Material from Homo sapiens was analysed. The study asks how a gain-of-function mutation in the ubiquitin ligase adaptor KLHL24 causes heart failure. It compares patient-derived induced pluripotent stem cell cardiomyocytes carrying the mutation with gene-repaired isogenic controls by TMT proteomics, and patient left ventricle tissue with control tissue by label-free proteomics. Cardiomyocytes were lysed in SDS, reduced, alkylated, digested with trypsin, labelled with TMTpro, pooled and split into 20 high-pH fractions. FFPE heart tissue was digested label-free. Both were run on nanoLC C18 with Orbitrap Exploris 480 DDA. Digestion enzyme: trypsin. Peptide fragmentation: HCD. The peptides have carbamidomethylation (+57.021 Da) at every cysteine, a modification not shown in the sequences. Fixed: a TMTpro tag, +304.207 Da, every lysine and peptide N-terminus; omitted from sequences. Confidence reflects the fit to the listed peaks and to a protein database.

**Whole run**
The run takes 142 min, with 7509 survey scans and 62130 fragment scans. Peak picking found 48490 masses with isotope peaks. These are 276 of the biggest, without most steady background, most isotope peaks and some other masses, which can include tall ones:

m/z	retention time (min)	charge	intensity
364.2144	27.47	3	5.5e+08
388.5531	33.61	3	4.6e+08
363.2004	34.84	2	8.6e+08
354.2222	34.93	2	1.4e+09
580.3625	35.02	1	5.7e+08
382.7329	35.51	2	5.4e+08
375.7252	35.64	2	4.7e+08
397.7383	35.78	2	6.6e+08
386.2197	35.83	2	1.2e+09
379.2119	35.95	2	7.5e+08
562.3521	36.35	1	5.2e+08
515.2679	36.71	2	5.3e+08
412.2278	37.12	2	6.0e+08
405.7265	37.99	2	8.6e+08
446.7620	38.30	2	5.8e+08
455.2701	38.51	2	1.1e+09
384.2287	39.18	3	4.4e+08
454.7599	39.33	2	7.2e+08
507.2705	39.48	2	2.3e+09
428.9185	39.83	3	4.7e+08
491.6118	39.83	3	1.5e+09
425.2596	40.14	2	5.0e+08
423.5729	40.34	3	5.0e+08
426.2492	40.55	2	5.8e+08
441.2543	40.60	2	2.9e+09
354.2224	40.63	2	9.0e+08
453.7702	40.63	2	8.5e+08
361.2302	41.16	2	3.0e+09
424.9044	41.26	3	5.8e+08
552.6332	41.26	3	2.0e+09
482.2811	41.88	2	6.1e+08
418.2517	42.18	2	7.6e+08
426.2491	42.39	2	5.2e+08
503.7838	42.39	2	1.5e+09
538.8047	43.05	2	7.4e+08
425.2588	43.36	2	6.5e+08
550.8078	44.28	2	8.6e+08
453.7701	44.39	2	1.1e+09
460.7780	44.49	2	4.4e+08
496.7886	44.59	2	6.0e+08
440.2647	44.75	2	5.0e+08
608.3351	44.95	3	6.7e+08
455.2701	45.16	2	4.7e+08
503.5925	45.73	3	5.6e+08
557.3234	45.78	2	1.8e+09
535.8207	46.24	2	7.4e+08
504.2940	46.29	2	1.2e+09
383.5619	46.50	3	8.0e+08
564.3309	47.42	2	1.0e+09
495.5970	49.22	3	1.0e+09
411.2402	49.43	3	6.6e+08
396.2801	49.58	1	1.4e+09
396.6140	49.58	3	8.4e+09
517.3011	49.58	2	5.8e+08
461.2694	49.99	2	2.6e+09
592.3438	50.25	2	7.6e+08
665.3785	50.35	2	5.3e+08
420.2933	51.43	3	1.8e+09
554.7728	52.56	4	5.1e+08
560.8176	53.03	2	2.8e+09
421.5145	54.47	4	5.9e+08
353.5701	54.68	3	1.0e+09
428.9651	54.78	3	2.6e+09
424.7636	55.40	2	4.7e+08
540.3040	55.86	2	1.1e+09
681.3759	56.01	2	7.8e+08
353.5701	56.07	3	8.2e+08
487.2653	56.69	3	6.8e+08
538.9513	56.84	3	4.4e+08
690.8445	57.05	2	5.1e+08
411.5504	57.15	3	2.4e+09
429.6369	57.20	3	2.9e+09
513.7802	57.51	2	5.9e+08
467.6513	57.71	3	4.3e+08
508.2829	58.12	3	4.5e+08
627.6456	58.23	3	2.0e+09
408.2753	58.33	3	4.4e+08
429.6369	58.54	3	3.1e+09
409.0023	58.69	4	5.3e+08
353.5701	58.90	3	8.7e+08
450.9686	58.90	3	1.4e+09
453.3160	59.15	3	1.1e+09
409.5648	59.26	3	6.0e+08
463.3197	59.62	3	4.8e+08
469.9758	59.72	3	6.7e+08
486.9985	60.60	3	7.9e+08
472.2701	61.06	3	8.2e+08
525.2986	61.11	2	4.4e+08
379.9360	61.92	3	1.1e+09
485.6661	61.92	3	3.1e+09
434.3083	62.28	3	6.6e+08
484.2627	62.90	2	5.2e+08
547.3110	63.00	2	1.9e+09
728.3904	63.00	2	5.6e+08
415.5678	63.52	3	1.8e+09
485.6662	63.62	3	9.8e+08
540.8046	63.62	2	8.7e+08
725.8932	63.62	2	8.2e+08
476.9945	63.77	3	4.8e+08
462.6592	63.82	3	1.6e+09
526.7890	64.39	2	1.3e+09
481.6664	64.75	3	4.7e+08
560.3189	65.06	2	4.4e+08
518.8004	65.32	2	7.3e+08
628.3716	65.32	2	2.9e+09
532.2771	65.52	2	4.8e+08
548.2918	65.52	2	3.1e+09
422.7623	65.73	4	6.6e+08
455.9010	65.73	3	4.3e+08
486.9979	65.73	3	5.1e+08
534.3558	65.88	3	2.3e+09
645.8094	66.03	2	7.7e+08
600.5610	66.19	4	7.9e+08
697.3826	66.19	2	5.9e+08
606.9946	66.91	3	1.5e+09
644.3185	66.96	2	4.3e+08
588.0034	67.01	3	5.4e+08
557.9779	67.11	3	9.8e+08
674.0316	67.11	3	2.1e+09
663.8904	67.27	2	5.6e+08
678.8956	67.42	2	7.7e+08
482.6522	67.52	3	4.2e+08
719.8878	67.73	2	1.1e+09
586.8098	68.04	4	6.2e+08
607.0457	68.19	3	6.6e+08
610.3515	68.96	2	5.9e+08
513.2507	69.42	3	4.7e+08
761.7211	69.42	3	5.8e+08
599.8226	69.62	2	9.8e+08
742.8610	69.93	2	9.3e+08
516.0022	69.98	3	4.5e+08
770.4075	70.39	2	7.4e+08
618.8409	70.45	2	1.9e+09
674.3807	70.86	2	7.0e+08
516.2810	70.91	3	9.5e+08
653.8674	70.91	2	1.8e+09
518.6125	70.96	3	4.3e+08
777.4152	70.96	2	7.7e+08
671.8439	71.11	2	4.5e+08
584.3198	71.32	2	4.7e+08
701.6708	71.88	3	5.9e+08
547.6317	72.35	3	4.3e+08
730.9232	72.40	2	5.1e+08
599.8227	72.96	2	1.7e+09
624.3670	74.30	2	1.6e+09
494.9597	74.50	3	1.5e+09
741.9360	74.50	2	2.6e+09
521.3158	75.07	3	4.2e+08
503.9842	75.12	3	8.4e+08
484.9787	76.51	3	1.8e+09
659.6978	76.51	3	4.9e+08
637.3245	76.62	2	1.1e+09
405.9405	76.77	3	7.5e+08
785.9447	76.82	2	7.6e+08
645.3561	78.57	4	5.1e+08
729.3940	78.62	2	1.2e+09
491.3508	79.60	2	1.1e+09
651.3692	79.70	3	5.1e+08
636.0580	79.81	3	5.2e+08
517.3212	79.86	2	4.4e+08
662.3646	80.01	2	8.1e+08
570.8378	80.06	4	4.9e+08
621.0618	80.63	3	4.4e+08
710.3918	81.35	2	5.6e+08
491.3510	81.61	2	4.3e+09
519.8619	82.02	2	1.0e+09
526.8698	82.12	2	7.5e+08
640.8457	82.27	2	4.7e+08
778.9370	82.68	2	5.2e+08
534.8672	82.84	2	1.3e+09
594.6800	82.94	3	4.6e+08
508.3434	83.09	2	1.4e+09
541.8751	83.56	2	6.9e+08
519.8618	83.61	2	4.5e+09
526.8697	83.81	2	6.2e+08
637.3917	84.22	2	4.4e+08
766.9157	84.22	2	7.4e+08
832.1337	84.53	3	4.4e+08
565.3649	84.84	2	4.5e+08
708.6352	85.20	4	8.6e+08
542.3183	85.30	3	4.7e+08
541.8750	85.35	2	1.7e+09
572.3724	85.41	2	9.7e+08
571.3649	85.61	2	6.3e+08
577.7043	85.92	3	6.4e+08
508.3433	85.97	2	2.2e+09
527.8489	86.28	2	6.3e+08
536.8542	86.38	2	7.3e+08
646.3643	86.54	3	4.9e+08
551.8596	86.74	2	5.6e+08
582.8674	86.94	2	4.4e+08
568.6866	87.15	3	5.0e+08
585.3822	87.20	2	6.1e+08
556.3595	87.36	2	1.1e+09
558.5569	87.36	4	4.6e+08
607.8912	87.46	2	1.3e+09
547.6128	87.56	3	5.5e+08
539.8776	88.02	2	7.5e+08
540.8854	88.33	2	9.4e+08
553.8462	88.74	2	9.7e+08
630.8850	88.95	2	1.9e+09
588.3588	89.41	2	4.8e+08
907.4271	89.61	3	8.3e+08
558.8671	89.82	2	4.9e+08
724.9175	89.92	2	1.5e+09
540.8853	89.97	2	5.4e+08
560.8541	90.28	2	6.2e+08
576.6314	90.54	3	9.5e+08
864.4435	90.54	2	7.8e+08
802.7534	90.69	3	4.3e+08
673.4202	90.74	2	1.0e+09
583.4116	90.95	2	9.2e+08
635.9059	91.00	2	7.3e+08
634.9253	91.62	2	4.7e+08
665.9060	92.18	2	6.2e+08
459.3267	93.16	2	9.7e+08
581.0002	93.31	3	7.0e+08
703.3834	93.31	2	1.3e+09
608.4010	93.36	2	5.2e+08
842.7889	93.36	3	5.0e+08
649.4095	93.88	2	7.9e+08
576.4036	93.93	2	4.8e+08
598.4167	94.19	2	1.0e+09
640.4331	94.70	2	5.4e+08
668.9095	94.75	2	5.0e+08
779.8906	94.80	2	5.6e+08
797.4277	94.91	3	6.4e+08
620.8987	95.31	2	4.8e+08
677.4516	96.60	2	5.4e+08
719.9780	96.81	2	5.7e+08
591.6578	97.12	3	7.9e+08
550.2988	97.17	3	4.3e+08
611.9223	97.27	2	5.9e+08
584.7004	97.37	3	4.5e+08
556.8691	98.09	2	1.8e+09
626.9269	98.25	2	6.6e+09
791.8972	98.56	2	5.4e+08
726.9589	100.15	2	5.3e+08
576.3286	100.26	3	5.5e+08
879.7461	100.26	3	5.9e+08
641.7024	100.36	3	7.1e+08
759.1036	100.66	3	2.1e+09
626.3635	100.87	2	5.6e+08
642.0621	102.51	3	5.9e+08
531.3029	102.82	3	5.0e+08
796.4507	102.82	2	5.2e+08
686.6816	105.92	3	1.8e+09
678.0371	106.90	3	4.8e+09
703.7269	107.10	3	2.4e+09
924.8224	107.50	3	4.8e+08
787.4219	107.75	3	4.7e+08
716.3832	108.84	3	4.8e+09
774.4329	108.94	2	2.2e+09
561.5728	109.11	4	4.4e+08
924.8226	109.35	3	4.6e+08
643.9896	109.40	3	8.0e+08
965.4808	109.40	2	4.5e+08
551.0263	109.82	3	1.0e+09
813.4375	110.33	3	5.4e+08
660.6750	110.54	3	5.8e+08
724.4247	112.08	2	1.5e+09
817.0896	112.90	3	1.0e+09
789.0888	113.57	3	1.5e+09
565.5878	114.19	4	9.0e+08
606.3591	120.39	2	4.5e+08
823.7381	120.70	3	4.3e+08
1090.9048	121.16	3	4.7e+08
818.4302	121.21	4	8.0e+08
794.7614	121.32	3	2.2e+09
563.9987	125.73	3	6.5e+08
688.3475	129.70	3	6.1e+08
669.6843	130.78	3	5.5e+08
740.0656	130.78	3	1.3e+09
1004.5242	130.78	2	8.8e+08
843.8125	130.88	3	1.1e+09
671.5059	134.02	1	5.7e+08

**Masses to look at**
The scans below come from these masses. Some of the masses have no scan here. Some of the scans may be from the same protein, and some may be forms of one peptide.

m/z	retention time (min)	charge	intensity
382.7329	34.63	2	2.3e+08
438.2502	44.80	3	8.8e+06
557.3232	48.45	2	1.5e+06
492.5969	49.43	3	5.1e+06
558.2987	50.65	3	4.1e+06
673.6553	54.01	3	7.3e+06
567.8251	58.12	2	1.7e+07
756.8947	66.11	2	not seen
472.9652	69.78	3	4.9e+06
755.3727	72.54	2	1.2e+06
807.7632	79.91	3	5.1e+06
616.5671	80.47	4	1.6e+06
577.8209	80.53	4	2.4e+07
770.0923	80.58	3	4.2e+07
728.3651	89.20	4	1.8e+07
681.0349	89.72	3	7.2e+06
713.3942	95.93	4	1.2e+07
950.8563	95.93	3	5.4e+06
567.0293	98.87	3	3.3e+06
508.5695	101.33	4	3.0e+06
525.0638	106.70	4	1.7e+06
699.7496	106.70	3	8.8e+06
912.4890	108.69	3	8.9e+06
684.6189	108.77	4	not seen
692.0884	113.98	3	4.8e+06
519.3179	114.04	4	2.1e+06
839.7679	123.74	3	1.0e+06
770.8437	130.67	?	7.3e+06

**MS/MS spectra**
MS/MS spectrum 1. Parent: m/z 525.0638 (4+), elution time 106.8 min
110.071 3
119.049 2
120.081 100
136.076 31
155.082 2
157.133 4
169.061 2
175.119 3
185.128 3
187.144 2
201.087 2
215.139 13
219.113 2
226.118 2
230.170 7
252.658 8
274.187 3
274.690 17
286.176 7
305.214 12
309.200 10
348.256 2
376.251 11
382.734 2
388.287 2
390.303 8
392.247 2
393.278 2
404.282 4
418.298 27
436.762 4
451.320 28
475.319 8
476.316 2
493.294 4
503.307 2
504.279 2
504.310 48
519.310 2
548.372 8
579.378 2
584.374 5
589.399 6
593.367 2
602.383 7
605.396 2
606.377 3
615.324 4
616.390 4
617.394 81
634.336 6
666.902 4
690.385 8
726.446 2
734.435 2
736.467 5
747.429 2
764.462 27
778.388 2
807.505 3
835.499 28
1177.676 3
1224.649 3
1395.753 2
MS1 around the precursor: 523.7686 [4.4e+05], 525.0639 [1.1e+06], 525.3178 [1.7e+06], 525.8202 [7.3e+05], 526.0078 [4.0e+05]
Fragment matches: 120.081: immonium F, 136.076: immonium Y, 451.320: y1, 418.298: b1, 274.690: y2^2, 305.214: intact tag, 690.385: b9^2, 548.372: y2, 390.303: a1, 602.383: b3, 584.374: b3-H2O, 666.902: y9^2, 593.367: y8^2, 747.429: b4-H2O, 605.396: y3, 155.082: GP internal
Sequences that fit:
1) LPSYFVRPDLGPK (prob. 0.99)
From: Lysine-specific demethylase 3B (KDM3B, Q7LBC6)

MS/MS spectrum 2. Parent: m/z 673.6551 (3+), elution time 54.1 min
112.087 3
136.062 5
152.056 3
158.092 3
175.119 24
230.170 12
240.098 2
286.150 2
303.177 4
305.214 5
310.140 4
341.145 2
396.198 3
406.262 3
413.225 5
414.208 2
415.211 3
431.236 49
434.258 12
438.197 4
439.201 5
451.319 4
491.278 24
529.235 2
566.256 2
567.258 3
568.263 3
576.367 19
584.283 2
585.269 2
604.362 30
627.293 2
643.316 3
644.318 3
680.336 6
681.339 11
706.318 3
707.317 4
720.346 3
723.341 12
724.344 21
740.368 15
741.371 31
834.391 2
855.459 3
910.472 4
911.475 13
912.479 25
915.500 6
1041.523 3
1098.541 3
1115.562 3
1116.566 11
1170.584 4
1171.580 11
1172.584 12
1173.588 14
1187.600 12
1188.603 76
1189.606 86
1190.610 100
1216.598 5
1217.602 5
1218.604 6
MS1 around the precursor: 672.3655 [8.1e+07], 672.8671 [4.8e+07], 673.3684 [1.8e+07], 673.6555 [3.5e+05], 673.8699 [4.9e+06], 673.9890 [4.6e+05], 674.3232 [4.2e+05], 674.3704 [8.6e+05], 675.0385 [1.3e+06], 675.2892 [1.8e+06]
Fragment matches: 491.278: b2, 305.214: intact tag, 451.319: y1, 720.346: b4, 584.283: y8-H2O^2, 834.391: b5
Sequences that fit:
1) ADDNNMGNGCSQK (prob. 0.90)
From: Atrial natriuretic peptide-converting enzyme (CORIN, Q9Y5Q5)
Further peaks fit a co-eluting peptide: EGIPPDQQR/2 at m/z 672.37, with 175.119: y1, 303.177: y2, 431.236: y3, 604.362: b3, 643.316: y5, 740.368: y6, 910.472: y8

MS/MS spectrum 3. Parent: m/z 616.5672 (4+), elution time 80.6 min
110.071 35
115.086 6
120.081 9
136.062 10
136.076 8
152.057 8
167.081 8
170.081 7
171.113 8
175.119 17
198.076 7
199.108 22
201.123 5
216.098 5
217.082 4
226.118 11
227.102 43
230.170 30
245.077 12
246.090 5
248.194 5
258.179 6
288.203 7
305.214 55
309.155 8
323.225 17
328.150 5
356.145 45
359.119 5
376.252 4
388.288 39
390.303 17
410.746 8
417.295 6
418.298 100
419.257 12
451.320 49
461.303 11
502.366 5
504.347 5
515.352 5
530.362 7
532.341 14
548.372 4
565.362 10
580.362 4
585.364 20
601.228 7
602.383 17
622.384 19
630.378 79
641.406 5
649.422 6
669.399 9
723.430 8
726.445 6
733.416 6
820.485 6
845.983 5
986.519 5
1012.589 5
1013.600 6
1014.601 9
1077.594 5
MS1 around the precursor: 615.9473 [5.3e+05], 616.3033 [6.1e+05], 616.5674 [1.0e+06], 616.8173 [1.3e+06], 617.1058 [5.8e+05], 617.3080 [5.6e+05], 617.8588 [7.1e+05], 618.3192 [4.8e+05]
Fragment matches: 418.298: b1, 305.214: intact tag, 451.320: y1, 622.384: y3, 390.303: a1, 565.362: y2, 723.430: y4, 309.155: PPN internal, 410.746: y5^2, 820.485: y5, 726.445: b4, 359.119: NDE internal, 515.352: b2
Sequences that fit:
1) LPPNTNDEVDEDPTGNK (prob. 0.99)
From: Splicing factor 3B subunit 3 (SF3B3, Q15393)

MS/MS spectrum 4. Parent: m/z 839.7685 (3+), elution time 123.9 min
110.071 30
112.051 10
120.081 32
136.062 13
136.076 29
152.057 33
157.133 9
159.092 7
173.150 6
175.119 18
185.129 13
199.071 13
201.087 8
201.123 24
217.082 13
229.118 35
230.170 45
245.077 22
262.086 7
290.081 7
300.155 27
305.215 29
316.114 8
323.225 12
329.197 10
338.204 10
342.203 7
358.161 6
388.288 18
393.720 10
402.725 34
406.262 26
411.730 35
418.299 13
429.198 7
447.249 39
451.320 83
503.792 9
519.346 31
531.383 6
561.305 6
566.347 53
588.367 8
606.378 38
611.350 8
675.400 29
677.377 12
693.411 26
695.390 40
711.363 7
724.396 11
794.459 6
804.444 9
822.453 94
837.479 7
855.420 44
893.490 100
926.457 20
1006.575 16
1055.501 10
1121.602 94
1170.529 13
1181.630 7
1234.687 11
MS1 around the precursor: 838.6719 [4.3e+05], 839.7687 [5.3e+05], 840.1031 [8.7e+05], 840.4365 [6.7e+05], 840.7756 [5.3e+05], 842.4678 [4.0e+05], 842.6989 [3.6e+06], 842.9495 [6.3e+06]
Fragment matches: 893.490: b6, 822.453: b5, 1121.602: b8, 451.320: y1, 566.347: y2, 855.420: y4, 695.390: y3, 606.378: b3, 229.118: LD internal, 519.346: b2, 675.400: b4-H2O, 305.215: intact tag, 300.155: ALD internal, 693.411: b4, 406.262: b1, 201.123: IS internal, 245.077: DE internal, 926.457: y5, 1006.575: b7, 199.071: SE-H2O internal, 1170.529: y7, 217.082: SE internal, 185.129: AL internal, 677.377: y3-H2O, 1234.687: b9, 1055.501: y6, 804.444: b5-H2O, 157.133: AL-CO internal, 316.114: DEA internal, 588.367: b3-H2O, 201.087: EA internal, 429.198: EALD internal, 342.203: LDI internal, 262.086: CE-CO internal, 290.081: CE internal, 794.459: a5, 358.161: LDE internal
Sequences that fit:
1) TISSEALDILDEACEDK (prob. 0.99)
From: Rapamycin-insensitive companion of mTOR (RICTOR, Q6R327)

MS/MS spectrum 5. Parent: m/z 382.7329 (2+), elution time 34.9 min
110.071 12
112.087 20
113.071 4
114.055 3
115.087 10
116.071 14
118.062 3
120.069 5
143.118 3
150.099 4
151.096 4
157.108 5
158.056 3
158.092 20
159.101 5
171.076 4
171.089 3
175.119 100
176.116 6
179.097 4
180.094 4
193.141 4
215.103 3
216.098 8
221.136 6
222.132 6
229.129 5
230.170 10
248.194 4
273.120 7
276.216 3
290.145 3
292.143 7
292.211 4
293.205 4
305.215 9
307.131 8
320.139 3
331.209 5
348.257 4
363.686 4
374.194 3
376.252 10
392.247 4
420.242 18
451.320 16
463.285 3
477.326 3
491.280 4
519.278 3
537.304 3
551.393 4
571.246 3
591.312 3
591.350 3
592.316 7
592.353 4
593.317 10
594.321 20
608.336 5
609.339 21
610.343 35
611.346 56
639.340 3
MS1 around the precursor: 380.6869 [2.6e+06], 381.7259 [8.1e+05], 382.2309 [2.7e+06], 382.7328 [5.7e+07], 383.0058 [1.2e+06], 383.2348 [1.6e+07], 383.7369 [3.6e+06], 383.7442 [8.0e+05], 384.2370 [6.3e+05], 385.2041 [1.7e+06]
Fragment matches: none made
Sequences that fit: unassigned

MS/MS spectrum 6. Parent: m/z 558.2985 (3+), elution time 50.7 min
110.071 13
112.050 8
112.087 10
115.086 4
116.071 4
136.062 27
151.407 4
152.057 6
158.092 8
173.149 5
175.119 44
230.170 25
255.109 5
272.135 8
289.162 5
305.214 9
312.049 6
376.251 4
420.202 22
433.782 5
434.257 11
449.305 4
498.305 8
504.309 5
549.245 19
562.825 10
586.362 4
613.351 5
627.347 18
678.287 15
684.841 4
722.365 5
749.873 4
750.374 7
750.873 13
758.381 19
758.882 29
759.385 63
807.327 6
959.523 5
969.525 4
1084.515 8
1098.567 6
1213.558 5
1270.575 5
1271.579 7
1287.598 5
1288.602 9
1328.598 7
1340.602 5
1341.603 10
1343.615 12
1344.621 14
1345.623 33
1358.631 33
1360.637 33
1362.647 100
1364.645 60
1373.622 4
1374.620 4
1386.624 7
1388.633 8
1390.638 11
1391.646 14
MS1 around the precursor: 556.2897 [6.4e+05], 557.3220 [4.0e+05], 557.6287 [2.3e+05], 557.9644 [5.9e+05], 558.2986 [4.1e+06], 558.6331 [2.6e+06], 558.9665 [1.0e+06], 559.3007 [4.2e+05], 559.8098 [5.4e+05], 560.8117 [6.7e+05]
Fragment matches: 175.119: y1, 420.202: y3, 549.245: y4, 627.347: b5^2, 678.287: y5, 434.257: b1, 562.825: b4^2, 112.087: immonium R-NH3, 305.214: intact tag, 158.092: y1-NH3, 272.135: y2-NH3, 498.305: b3^2, 807.327: y6, 289.162: y2, 433.782: b2^2
Sequences that fit:
1) EKEEEMNR (prob. 0.99)
From: WD repeat-containing protein 70 (WDR70, Q9NW82)

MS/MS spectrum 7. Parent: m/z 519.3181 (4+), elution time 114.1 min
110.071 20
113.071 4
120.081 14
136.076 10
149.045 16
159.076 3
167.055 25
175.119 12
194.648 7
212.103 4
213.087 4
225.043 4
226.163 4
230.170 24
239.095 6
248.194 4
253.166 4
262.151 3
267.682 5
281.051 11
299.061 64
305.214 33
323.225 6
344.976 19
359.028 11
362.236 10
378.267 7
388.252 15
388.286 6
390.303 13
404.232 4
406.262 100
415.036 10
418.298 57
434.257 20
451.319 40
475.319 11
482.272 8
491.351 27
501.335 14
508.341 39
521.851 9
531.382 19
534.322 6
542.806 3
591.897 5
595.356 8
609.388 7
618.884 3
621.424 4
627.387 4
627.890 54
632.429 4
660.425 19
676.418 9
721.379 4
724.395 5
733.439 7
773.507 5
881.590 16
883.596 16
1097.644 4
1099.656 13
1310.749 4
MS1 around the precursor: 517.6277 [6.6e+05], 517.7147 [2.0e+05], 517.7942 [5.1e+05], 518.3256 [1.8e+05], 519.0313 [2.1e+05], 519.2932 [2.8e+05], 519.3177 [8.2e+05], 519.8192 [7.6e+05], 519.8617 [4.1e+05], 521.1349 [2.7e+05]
Fragment matches: 418.298: b1, 627.890: b8^2, 451.319: y1, 508.341: y2, 305.214: intact tag, 660.425: b3, 531.382: b2, 390.303: a1, 521.851: b6^2, 676.418: b9^2, 482.272: LRPD internal, 609.388: y3, 733.439: b10^2, 773.507: b4, 632.429: a3, 226.163: y1^2, 618.884: b8-H2O^2
Sequences that fit:
1) ILELLRPDPNTGK (prob. 0.99)
From: Splicing factor 3B subunit 3 (SF3B3, Q15393)

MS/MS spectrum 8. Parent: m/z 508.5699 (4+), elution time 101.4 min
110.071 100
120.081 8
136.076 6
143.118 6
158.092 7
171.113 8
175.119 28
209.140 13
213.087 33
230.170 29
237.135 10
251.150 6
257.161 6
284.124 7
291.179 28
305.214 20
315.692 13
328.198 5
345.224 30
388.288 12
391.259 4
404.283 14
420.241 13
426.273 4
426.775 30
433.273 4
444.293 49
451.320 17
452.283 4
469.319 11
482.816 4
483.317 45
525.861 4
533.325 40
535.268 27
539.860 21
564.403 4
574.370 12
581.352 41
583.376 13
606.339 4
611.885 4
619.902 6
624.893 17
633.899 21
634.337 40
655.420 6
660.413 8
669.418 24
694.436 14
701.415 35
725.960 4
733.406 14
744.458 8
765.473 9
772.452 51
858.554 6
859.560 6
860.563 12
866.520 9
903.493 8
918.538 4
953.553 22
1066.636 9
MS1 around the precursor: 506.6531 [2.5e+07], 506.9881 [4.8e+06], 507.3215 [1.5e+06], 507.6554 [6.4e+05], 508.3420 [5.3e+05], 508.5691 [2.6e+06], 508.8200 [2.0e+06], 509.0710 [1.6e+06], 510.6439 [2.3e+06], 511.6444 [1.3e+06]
Fragment matches: 110.071: immonium H, 444.293: y4, 483.317: b3^2, 581.352: y5, 426.775: b2^2, 345.224: y3, 175.119: y1, 291.179: y5^2, 669.418: b7^2, 953.553: y9, 539.860: b4^2, 633.899: b6^2, 305.214: intact tag, 624.893: b6-H2O^2, 694.436: y6, 583.376: b5^2, 209.140: HV-CO internal, 420.241: b1, 574.370: b5-H2O^2, 237.135: HV internal, 1066.636: y10, 765.473: y7, 866.520: y8, 660.413: b7-H2O^2, 171.113: VA internal, 158.092: y1-NH3, 257.161: y2-NH3, 143.118: VA-CO internal, 251.150: LH internal, 328.198: y3-NH3, 725.960: b8^2
Sequences that fit:
1) DKLLSTALHVAVR (prob. 0.99)
From: Ankyrin repeat domain-containing protein 1 (ANKRD1, Q15327)

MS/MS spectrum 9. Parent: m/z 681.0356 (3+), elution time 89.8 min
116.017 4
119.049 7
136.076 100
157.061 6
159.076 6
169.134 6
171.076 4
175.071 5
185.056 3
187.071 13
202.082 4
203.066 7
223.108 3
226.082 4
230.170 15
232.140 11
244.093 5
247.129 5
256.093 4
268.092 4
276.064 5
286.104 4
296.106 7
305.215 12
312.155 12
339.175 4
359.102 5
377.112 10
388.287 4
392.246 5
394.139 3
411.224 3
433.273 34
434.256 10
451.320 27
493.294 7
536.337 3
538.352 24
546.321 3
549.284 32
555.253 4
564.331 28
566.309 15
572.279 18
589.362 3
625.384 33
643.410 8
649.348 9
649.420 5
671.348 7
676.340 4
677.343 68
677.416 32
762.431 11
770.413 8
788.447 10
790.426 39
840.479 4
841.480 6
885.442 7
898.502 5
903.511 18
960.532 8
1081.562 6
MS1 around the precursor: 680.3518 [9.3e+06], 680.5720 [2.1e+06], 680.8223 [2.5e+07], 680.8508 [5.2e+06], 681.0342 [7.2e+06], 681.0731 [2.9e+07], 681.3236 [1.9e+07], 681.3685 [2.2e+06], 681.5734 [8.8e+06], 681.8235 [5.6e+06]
Fragment matches: 433.273: b1, 572.279: y5, 305.215: intact tag, 232.140: y2, 770.413: y7, 643.410: b3, 960.532: b6, 671.348: y6, 885.442: y8, 1081.562: y10, 555.253: y5-NH3
Sequences that fit:
1) QPLTTDPVDVVPQDGR (prob. 0.90)
From: MYND-type zinc finger-containing chromatin reader ZMYND8 (ZMYND8, Q9ULU4)
Further peaks fit a co-eluting peptide: EDQLLCTDCYSNEYSSK/4 at m/z 680.82, with 451.320: y1, 538.352: y2, 549.284: b2, 625.384: y3, 677.343: b3, 788.447: y4, 790.426: b4, 903.511: b5

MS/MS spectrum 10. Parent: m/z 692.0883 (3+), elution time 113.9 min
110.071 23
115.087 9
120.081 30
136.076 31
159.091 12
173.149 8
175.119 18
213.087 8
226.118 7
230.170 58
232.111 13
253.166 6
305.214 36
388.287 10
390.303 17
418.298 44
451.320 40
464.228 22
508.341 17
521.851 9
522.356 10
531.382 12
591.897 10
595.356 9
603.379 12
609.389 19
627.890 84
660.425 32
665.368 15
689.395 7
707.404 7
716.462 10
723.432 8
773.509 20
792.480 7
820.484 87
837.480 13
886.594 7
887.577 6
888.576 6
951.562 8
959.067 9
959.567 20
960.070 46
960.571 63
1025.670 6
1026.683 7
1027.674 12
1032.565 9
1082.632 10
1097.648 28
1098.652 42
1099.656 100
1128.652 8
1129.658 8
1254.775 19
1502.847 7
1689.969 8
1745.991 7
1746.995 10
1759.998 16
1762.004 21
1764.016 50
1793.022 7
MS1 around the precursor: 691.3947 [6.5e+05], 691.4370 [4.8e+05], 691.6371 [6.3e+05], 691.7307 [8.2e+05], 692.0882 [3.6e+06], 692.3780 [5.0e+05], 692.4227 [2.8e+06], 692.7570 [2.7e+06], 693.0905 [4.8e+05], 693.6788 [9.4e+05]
Same neutral mass as scan 7, at another charge and at about the same time. Recurring here: scan 7's b2, b3, b4, b6^2, b8^2, y1, y2 and y3.
Fragment matches: 820.484: y5, 627.890: b8^2, 418.298: b1, 451.320: y1, 305.214: intact tag, 660.425: b3, 773.509: b4, 609.389: y3, 1254.775: b8, 390.303: a1, 508.341: y2, 531.382: b2, 522.356: b6^2 13C, 1032.565: y7, 521.851: b6^2, 723.432: y4, 886.594: b5, 1025.670: b6-NH3
Sequences that fit:
1) ILELLRPDPNTGK (prob. 0.99)
From: Splicing factor 3B subunit 3 (SF3B3, Q15393)

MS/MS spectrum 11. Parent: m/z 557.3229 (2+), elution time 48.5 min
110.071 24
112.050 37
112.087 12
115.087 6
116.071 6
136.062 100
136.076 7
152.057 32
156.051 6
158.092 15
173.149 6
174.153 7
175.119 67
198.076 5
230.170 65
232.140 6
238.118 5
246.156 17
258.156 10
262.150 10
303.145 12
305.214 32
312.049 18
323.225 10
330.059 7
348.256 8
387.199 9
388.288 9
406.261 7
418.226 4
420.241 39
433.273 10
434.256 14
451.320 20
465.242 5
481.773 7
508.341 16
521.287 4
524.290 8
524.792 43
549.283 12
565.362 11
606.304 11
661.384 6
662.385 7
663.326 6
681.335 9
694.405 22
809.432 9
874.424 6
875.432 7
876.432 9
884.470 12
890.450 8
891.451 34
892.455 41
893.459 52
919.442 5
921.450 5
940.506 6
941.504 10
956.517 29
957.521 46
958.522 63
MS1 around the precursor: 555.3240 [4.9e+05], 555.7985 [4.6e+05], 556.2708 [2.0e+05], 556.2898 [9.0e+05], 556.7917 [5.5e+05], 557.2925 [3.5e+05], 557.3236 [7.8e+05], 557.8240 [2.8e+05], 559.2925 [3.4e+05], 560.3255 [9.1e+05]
Fragment matches: none made
Sequences that fit: no confident match

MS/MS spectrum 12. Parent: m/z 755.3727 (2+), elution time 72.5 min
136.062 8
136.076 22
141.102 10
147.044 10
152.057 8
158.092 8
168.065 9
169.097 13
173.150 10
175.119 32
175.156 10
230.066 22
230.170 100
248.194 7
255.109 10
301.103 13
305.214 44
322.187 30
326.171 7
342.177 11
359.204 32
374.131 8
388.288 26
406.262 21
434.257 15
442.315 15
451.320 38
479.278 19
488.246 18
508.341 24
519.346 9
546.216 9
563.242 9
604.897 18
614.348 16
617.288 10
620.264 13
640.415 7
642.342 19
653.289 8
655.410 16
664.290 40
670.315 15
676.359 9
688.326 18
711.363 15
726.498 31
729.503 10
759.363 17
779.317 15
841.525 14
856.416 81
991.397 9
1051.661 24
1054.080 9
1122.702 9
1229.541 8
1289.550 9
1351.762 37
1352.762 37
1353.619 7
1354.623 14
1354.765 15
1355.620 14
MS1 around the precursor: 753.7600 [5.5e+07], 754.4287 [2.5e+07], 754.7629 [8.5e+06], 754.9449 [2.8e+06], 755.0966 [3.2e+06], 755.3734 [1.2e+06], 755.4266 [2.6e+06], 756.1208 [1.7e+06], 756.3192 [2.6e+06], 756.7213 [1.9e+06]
Fragment matches: 305.214: intact tag, 664.290: y5, 175.119: y1, 406.262: b1, 779.317: y6, 991.397: y8, 519.346: b2, 563.242: y4, 546.216: y4-NH3, 158.092: y1-NH3
Sequences that fit:
1) TIPDDTPMCR (prob. 0.90)
From: Rapamycin-insensitive companion of mTOR (RICTOR, Q6R327)

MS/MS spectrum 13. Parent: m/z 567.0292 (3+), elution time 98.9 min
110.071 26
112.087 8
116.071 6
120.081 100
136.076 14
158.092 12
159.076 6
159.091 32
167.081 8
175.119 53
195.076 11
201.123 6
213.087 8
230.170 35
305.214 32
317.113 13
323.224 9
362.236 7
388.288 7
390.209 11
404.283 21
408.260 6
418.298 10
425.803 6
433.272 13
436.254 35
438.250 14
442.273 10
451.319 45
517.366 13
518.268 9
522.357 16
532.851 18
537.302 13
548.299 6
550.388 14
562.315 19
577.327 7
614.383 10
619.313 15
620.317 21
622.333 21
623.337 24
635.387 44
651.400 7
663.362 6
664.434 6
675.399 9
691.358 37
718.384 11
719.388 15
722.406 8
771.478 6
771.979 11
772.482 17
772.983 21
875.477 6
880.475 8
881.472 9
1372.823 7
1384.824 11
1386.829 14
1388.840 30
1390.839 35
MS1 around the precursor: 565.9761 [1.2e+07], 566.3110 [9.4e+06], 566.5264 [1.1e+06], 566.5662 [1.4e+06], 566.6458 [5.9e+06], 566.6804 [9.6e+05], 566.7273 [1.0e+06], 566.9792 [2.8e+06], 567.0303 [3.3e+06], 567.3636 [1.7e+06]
Fragment matches: 175.119: y1, 635.387: y5, 305.214: intact tag, 532.851: b4^2, 136.076: immonium Y, 158.092: y1-NH3, 418.298: b1, 614.383: b5^2, 112.087: immonium R-NH3, 425.803: b2^2
Sequences that fit:
1) LKVDYLIAR (prob. 0.99)
From: Rapamycin-insensitive companion of mTOR (RICTOR, Q6R327)
Further peaks fit a co-eluting peptide: MWVTGVVTQGASR/3 at m/z 565.98, with 390.209: y4, 518.268: y5, 619.313: y6, 622.333: b2, 718.384: y7

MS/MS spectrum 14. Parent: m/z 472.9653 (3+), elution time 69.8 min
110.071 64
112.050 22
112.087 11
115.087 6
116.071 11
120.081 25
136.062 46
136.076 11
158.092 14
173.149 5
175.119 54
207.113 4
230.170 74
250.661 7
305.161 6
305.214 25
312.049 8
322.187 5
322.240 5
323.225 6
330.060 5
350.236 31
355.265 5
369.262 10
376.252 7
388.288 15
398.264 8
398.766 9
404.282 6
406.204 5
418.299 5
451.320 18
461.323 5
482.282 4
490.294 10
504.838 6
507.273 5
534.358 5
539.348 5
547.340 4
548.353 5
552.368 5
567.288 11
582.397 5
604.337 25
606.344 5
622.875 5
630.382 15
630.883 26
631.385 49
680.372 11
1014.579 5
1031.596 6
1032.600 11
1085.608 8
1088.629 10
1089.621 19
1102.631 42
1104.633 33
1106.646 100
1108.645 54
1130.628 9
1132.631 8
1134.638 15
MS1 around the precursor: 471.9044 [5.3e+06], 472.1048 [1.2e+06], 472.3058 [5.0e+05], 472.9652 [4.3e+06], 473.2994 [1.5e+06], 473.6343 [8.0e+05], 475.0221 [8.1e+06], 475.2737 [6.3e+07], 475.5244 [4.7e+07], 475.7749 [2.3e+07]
Fragment matches: 175.119: y1, 120.081: immonium F, 305.214: intact tag, 158.092: y1-NH3, 567.288: y5, 112.087: immonium R-NH3, 680.372: y6, 369.262: b1^2, 305.161: y2-NH3, 504.838: b4^2, 461.323: b3^2, 322.187: y2, 548.353: b5^2, 539.348: b5-H2O^2
Sequences that fit:
1) KIASSFR (prob. 0.99)
From: Exportin-7 (XPO7, Q9UIA9)

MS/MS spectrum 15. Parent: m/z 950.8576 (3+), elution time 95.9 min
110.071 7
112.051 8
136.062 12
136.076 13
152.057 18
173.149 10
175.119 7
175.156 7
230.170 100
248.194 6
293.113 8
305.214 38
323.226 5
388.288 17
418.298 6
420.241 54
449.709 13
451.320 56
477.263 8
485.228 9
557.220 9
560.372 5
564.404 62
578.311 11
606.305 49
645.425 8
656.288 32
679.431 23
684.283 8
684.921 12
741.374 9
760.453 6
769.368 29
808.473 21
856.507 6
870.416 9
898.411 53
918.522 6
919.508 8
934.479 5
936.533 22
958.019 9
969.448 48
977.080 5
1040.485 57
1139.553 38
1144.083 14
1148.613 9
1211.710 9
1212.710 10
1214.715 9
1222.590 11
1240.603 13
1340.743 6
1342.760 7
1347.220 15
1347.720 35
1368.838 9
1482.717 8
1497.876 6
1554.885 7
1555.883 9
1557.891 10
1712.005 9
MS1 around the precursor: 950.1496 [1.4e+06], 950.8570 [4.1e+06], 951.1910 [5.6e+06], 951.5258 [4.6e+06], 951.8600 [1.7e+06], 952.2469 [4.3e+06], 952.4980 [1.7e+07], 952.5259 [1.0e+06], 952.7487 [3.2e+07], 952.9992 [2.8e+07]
Fragment matches: 564.404: y2, 1040.485: b7, 451.320: y1, 420.241: b1, 898.411: b5, 606.305: b3, 969.448: b6, 1139.553: b8, 305.214: intact tag, 769.368: b4, 679.431: y3, 936.533: y5, 808.473: y4, 1144.083: b15^2, 1240.603: b9, 136.076: immonium Y, 684.921: y6^2, 578.311: a3, 1222.590: b9-H2O, 741.374: a4, 1368.838: y6, 870.416: a5, 958.019: b12^2, 1712.005: y9, 477.263: b2, 1482.717: b11, 293.113: EY internal, 919.508: y5-NH3, 918.522: y5-H2O, 856.507: y9^2, 1497.876: y7, 977.080: y12^2
Sequences that fit:
1) DGEYEAAVTLEKQEDLK (prob. 0.99)
From: Ankyrin repeat domain-containing protein 1 (ANKRD1, Q15327)

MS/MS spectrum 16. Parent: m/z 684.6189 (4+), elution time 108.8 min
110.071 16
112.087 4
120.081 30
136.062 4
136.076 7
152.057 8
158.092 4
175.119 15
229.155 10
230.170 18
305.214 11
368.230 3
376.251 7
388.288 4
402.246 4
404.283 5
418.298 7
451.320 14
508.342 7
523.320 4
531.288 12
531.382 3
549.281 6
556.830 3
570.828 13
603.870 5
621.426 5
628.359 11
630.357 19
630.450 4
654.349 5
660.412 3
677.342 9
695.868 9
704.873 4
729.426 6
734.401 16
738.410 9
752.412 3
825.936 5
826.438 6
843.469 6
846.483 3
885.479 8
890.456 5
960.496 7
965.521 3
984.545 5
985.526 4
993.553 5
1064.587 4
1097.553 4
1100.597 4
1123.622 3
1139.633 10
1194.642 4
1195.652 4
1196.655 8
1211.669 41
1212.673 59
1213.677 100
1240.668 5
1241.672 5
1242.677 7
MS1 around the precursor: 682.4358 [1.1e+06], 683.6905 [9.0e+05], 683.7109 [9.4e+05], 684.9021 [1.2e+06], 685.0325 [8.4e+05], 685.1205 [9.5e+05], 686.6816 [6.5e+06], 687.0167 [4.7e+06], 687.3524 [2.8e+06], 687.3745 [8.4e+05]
Fragment matches: 630.357: y5, 110.071: immonium H, 734.401: b4, 175.119: y1, 531.288: y4, 305.214: intact tag, 695.868: b10-H2O^2, 960.496: b6, 843.469: y7, 549.281: b7^2, 826.438: y7-NH3, 729.426: y6, 890.456: b13^2, 825.936: b12^2, 654.349: b9^2, 1097.553: b7, 704.873: b10^2, 112.087: immonium R-NH3, 158.092: y1-NH3, 402.246: y3, 752.412: b11-H2O^2
Sequences that fit:
1) SINDPEHPLTLEELNVVEQVR (prob. 0.98)
From: Cytosolic iron-sulfur assembly component 2B (CIAO2B, Q9Y3D0)

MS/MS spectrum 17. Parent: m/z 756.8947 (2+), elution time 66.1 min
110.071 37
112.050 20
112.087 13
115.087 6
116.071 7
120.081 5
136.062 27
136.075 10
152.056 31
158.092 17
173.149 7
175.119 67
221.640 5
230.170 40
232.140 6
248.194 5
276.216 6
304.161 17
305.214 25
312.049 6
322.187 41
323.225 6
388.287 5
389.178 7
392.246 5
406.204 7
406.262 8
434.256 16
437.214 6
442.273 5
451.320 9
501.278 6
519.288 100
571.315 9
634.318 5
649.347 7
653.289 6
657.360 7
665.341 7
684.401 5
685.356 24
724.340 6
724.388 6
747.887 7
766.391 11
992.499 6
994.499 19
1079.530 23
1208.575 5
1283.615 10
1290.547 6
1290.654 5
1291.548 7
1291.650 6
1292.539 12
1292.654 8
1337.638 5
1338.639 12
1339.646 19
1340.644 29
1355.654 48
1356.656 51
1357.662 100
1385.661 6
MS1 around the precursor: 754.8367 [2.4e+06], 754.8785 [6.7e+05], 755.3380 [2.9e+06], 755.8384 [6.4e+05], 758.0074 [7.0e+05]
Fragment matches: 519.288: y5, 175.119: y1, 305.214: intact tag, 1079.530: y11, 994.499: b7, 158.092: y1-NH3, 434.256: b1, 112.087: immonium R-NH3, 766.391: b5, 406.262: a1, 665.341: b4, 389.178: y4-NH3, 747.887: parent-H2O^2, 406.204: y4, 501.278: y5-H2O, 992.499: y10, 634.318: y6
Sequences that fit:
1) ESGSTLDLSGSR (prob. 0.99)
From: MYND-type zinc finger-containing chromatin reader ZMYND8 (ZMYND8, Q9ULU4)

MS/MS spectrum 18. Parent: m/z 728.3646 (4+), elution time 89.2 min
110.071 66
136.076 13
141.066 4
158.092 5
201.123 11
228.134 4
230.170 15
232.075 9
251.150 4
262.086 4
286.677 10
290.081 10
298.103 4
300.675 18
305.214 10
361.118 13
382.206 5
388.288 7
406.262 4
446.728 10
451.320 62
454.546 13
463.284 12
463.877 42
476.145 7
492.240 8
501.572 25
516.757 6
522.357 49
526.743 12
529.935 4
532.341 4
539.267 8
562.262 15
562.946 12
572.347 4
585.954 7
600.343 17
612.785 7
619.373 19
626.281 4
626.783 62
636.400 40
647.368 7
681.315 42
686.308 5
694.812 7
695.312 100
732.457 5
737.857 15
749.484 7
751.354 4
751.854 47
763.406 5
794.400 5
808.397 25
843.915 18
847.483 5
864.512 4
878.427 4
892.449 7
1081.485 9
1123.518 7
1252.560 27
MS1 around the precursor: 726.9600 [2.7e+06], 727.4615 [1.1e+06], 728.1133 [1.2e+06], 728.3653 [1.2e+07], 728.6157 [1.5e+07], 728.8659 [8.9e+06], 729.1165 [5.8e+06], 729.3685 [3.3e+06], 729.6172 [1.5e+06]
Fragment matches: 695.312: b9^2, 110.071: immonium H, 626.783: b8^2, 451.320: y1, 522.357: y2, 751.854: b10^2, 463.877: b9^3, 636.400: y3, 1252.560: b8, 808.397: b11^2, 501.572: b10^3, 619.373: y3-NH3, 300.675: b3^2, 843.915: b12^2, 600.343: b3, 562.262: b7^2, 136.076: immonium Y, 361.118: ECA internal, 526.743: b6^2, 463.284: b2, 562.946: b12^3, 446.728: b5^2, 290.081: EC internal, 305.214: intact tag, 232.075: CA internal, 1081.485: b16^2, 539.267: b11^3, 749.484: y4, 476.145: CEAD internal, 1123.518: b7, 892.449: b5, 686.308: b9-H2O^2, 732.457: y4-NH3, 847.483: y5-NH3, 763.406: b4, 382.206: b4^2, 864.512: y5, 262.086: EC-CO internal, 572.347: a3, 228.134: LN internal, 251.150: HL internal, 406.262: b1
Sequences that fit:
1) TGHYECAEHLIACEADLNAK (prob. 0.99)
From: Ankyrin repeat domain-containing protein 1 (ANKRD1, Q15327)

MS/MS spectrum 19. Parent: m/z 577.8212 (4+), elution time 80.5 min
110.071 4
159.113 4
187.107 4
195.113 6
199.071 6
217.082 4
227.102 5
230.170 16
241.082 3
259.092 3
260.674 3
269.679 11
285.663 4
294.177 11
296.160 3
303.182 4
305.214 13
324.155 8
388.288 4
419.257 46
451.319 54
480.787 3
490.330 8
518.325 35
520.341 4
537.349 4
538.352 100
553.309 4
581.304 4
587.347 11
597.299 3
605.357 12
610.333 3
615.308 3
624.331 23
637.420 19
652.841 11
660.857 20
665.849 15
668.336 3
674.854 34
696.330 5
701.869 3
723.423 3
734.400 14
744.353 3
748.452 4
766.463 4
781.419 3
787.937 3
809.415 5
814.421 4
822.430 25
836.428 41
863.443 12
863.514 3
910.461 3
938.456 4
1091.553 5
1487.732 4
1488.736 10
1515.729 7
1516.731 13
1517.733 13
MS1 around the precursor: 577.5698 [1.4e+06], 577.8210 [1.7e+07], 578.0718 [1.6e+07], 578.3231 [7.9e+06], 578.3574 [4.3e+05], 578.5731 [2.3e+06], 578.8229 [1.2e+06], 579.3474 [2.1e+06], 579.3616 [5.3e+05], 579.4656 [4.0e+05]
Fragment matches: 538.352: y2, 451.319: y1, 419.257: b1, 836.428: b12^2, 518.325: b2, 674.854: b9^2, 624.331: b8^2, 637.420: y3, 665.849: b9-H2O^2, 734.400: b4, 305.214: intact tag, 605.357: b3, 863.443: b5, 269.679: y2^2, 587.347: b3-H2O, 324.155: PPE internal, 490.330: a2, 195.113: PP internal, 199.071: SE-H2O internal, 227.102: PE internal, 1091.553: b7, 217.082: SE internal, 187.107: VS internal, 748.452: y4-H2O, 520.341: y2-H2O, 159.113: VS-CO internal, 766.463: y4, 260.674: y2-H2O^2, 296.160: TPP internal, 863.514: y5, 787.937: y11^2, 723.423: y10^2, 480.787: y6^2, 259.092: EE internal, 241.082: EE-H2O internal
Sequences that fit:
1) NVSEELDRTPPEVSK (prob. 0.99)
From: Splicing factor 3B subunit 3 (SF3B3, Q15393)

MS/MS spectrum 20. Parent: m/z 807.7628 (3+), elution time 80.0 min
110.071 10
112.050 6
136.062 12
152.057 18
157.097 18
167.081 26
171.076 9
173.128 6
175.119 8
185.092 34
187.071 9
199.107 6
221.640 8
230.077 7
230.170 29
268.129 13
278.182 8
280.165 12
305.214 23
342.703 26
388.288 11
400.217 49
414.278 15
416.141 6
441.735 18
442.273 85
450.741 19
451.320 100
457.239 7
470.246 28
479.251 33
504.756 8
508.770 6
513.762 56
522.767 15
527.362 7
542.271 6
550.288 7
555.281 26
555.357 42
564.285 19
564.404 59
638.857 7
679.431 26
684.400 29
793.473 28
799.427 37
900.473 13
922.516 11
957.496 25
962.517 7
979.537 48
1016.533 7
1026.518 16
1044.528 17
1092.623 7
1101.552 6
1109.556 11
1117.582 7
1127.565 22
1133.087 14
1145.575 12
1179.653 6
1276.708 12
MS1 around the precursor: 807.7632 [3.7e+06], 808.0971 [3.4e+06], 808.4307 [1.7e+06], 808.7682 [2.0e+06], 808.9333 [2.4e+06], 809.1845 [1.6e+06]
Fragment matches: 451.320: y1, 442.273: b1, 564.404: y2, 513.762: b7-H2O^2, 400.217: b4^2, 979.537: y6, 555.357: b2, 799.427: b4, 185.092: PS internal, 479.251: b6^2, 684.400: b3, 793.473: y4, 470.246: b6-H2O^2, 342.703: b3^2, 167.081: PS-H2O internal, 679.431: y3, 957.496: b6, 305.214: intact tag, 1127.565: b8-H2O, 450.741: b5^2, 564.285: b8-H2O^2, 441.735: b5-H2O^2, 157.097: PS-CO internal, 1044.528: b7, 1026.518: b7-H2O, 414.278: a1, 522.767: b7^2, 900.473: b5, 1145.575: b8, 1276.708: y9, 922.516: y5, 110.071: immonium H, 187.071: GE internal, 278.182: b2^2, 221.640: b1^2, 527.362: a2, 1117.582: a8, 638.857: y9^2, 1092.623: y7, 230.077: ND internal, 1016.533: a7, 962.517: y6-NH3, 199.107: TP internal, 1179.653: y8, 416.141: GEND internal
Sequences that fit:
1) HIEDTGSTPSIGENDLK (prob. 0.99)
From: Rapamycin-insensitive companion of mTOR (RICTOR, Q6R327)

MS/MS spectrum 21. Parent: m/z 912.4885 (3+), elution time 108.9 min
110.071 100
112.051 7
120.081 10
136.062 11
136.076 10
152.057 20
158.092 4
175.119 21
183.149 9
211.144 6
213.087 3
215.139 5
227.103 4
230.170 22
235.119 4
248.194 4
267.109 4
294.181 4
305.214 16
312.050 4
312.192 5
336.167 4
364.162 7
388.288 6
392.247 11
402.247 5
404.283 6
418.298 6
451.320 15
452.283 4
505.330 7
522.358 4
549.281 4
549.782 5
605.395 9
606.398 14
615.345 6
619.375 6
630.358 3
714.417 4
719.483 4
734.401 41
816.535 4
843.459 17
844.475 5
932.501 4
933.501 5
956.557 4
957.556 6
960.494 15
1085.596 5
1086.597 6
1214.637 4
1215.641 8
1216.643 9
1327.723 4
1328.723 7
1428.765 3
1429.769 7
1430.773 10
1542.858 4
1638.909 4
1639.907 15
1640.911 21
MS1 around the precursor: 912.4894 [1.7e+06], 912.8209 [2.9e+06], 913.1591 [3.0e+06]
Same neutral mass as scan 16, at another charge and at about the same time. Shared peaks include that scan's b4, b6, b7^2, y1, y3 and y5.
Fragment matches: 110.071: immonium H, 734.401: b4, 175.119: y1, 305.214: intact tag, 960.494: b6, 392.247: b1, 183.149: PL-CO internal, 505.330: b2, 364.162: PEH internal, 211.144: PL internal, 619.375: b3, 1086.597: y9 13C, 312.192: PLT internal, 1085.596: y9, 402.247: y3, 549.782: b7^2 13C, 215.139: LT internal, 1214.637: y10, 294.181: PLT-H2O internal, 235.119: HP internal, 1638.909: y14, 227.103: PE internal, 549.281: b7^2, 158.092: y1-NH3, 932.501: a6, 1327.723: y11, 267.109: EH internal, 956.557: y8, 1428.765: y12, 213.087: DP internal, 630.358: y5
Sequences that fit:
1) SINDPEHPLTLEELNVVEQVR (prob. 0.99)
From: Cytosolic iron-sulfur assembly component 2B (CIAO2B, Q9Y3D0)

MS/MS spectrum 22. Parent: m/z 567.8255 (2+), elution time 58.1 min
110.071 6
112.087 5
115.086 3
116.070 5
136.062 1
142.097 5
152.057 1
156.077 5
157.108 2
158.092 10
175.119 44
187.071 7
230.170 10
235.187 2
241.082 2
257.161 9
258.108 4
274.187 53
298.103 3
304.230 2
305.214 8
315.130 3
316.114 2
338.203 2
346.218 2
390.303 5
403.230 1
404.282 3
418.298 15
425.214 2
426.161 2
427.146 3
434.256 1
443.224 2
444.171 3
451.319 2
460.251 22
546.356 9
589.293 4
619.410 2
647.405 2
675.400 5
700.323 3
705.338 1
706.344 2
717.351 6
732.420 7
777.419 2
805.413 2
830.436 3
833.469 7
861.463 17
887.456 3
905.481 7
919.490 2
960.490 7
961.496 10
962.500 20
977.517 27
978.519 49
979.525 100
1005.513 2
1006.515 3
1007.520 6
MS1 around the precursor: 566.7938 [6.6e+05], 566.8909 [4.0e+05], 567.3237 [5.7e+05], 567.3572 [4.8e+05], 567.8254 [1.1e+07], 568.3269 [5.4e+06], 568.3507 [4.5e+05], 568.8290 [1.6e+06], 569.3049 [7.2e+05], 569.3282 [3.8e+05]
Fragment matches: 274.187: y2, 175.119: y1, 460.251: y4, 861.463: b5, 418.298: b1, 158.092: y1-NH3, 546.356: b2, 257.161: y2-NH3, 305.214: intact tag, 732.420: b4, 833.469: a5, 717.351: y6, 390.303: a1, 675.400: b3, 112.087: immonium R-NH3, 589.293: y5, 444.171: QEGE internal, 315.130: QEG internal, 700.323: y6-NH3, 298.103: EGE-H2O internal, 443.224: y4-NH3, 316.114: EGE internal, 157.108: y1-H2O, 647.405: a3, 403.230: y3
Sequences that fit:
1) LQEGEVR (prob. 0.99)
From: Atrial natriuretic peptide-converting enzyme (CORIN, Q9Y5Q5)

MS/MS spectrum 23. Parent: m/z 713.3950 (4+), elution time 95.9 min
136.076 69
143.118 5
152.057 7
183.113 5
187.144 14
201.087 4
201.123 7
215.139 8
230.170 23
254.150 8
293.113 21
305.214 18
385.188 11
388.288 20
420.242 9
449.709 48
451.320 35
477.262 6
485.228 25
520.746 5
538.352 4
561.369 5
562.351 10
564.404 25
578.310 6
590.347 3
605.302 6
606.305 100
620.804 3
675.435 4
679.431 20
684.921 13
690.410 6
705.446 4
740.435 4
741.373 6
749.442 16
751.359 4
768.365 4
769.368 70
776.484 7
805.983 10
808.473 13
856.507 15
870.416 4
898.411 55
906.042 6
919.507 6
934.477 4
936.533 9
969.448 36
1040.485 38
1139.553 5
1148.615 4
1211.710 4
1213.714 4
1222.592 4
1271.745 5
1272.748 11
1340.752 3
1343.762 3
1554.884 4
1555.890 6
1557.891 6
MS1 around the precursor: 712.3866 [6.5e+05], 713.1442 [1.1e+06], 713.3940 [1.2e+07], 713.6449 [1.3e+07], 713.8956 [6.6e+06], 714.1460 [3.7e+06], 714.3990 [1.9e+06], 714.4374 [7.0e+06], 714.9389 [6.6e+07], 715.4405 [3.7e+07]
Same neutral mass as scan 15, in a different charge state and at about the same time. Shared peaks include that scan's b8, y1, y2, y3, y4, y5, y6^2 and y9^2.
Fragment matches: 606.305: b3, 769.368: b4, 136.076: immonium Y, 898.411: b5, 1040.485: b7, 969.448: b6, 451.320: y1, 564.404: y2, 293.113: EY internal, 679.431: y3, 305.214: intact tag, 749.442: y7^2, 856.507: y9^2, 187.144: TL-CO internal, 684.921: y6^2, 808.473: y4, 805.983: y8^2, 562.351: EK internal, 420.242: b1, 936.533: y5, 215.139: TL internal, 201.123: VT internal, 776.484: TLEK internal, 578.310: a3, 906.042: y10^2, 477.262: b2, 741.373: a4, 919.507: y5-NH3, 690.410: EKQ internal, 561.369: KQ internal, 183.113: VT-H2O internal, 1139.553: b8, 751.359: b4-H2O, 675.435: LEK internal, 201.087: EA internal, 870.416: a5, 1222.592: b9-H2O, 740.435: y7-H2O^2
Sequences that fit:
1) DGEYEAAVTLEKQEDLK (prob. 0.99)
From: Ankyrin repeat domain-containing protein 1 (ANKRD1, Q15327)

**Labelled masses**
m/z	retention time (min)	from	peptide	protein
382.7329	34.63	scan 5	unassigned	-
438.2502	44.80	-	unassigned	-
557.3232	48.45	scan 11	unassigned	-
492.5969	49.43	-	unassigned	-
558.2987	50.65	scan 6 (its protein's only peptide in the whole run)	EKEEEMNR	WDR70 (rests on one peptide)
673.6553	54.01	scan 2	ADDNNMGNGCSQK	CORIN
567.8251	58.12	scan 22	LQEGEVR	CORIN
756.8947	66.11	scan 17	ESGSTLDLSGSR	ZMYND8
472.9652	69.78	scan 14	KIASSFR	XPO7
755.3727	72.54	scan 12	TIPDDTPMCR	RICTOR
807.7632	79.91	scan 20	HIEDTGSTPSIGENDLK	RICTOR
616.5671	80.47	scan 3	LPPNTNDEVDEDPTGNK	SF3B3
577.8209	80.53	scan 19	NVSEELDRTPPEVSK	SF3B3
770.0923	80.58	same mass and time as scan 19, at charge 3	NVSEELDRTPPEVSK	SF3B3
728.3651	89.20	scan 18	TGHYECAEHLIACEADLNAK	ANKRD1
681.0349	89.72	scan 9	QPLTTDPVDVVPQDGR	ZMYND8
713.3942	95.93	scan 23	DGEYEAAVTLEKQEDLK	ANKRD1
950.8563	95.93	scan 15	DGEYEAAVTLEKQEDLK	ANKRD1
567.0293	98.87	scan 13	LKVDYLIAR	RICTOR
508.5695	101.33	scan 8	DKLLSTALHVAVR	ANKRD1
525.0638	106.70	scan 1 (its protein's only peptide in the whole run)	LPSYFVRPDLGPK	KDM3B (rests on one peptide)
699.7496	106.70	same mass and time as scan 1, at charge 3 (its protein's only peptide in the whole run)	LPSYFVRPDLGPK	KDM3B (rests on one peptide)
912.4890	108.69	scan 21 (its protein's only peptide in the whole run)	SINDPEHPLTLEELNVVEQVR	CIAO2B (rests on one peptide)
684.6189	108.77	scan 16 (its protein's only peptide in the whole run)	SINDPEHPLTLEELNVVEQVR	CIAO2B (rests on one peptide)
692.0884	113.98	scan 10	ILELLRPDPNTGK	SF3B3
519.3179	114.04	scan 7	ILELLRPDPNTGK	SF3B3
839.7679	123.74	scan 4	TISSEALDILDEACEDK	RICTOR
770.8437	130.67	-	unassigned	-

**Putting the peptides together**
- Scans 2 and 22: 2 peptides of Atrial natriuretic peptide-converting enzyme (CORIN, Q9Y5Q5). These scans cover residues 25-37 and 942-948 of its 1042 residues.
- Scans 3, 7, 10 and 19: 3 peptides of Splicing factor 3B subunit 3 (SF3B3, Q15393). These scans cover residues 37-49, 1058-1074 and 1192-1206 of its 1217 residues.
- Scans 4, 12, 13 and 20: 4 peptides of Rapamycin-insensitive companion of mTOR (RICTOR, Q6R327). These scans cover residues 123-131, 765-781, 1168-1184 and 1600-1609 of its 1708 residues.
- Scans 8, 15, 18 and 23: 3 peptides of Ankyrin repeat domain-containing protein 1 (ANKRD1, Q15327). These scans cover residues 30-46 and 216-248 of its 319 residues.
- Scans 9 and 17: 2 peptides of MYND-type zinc finger-containing chromatin reader ZMYND8 (ZMYND8, Q9ULU4). These scans cover residues 71-86 and 1116-1127 of its 1186 residues.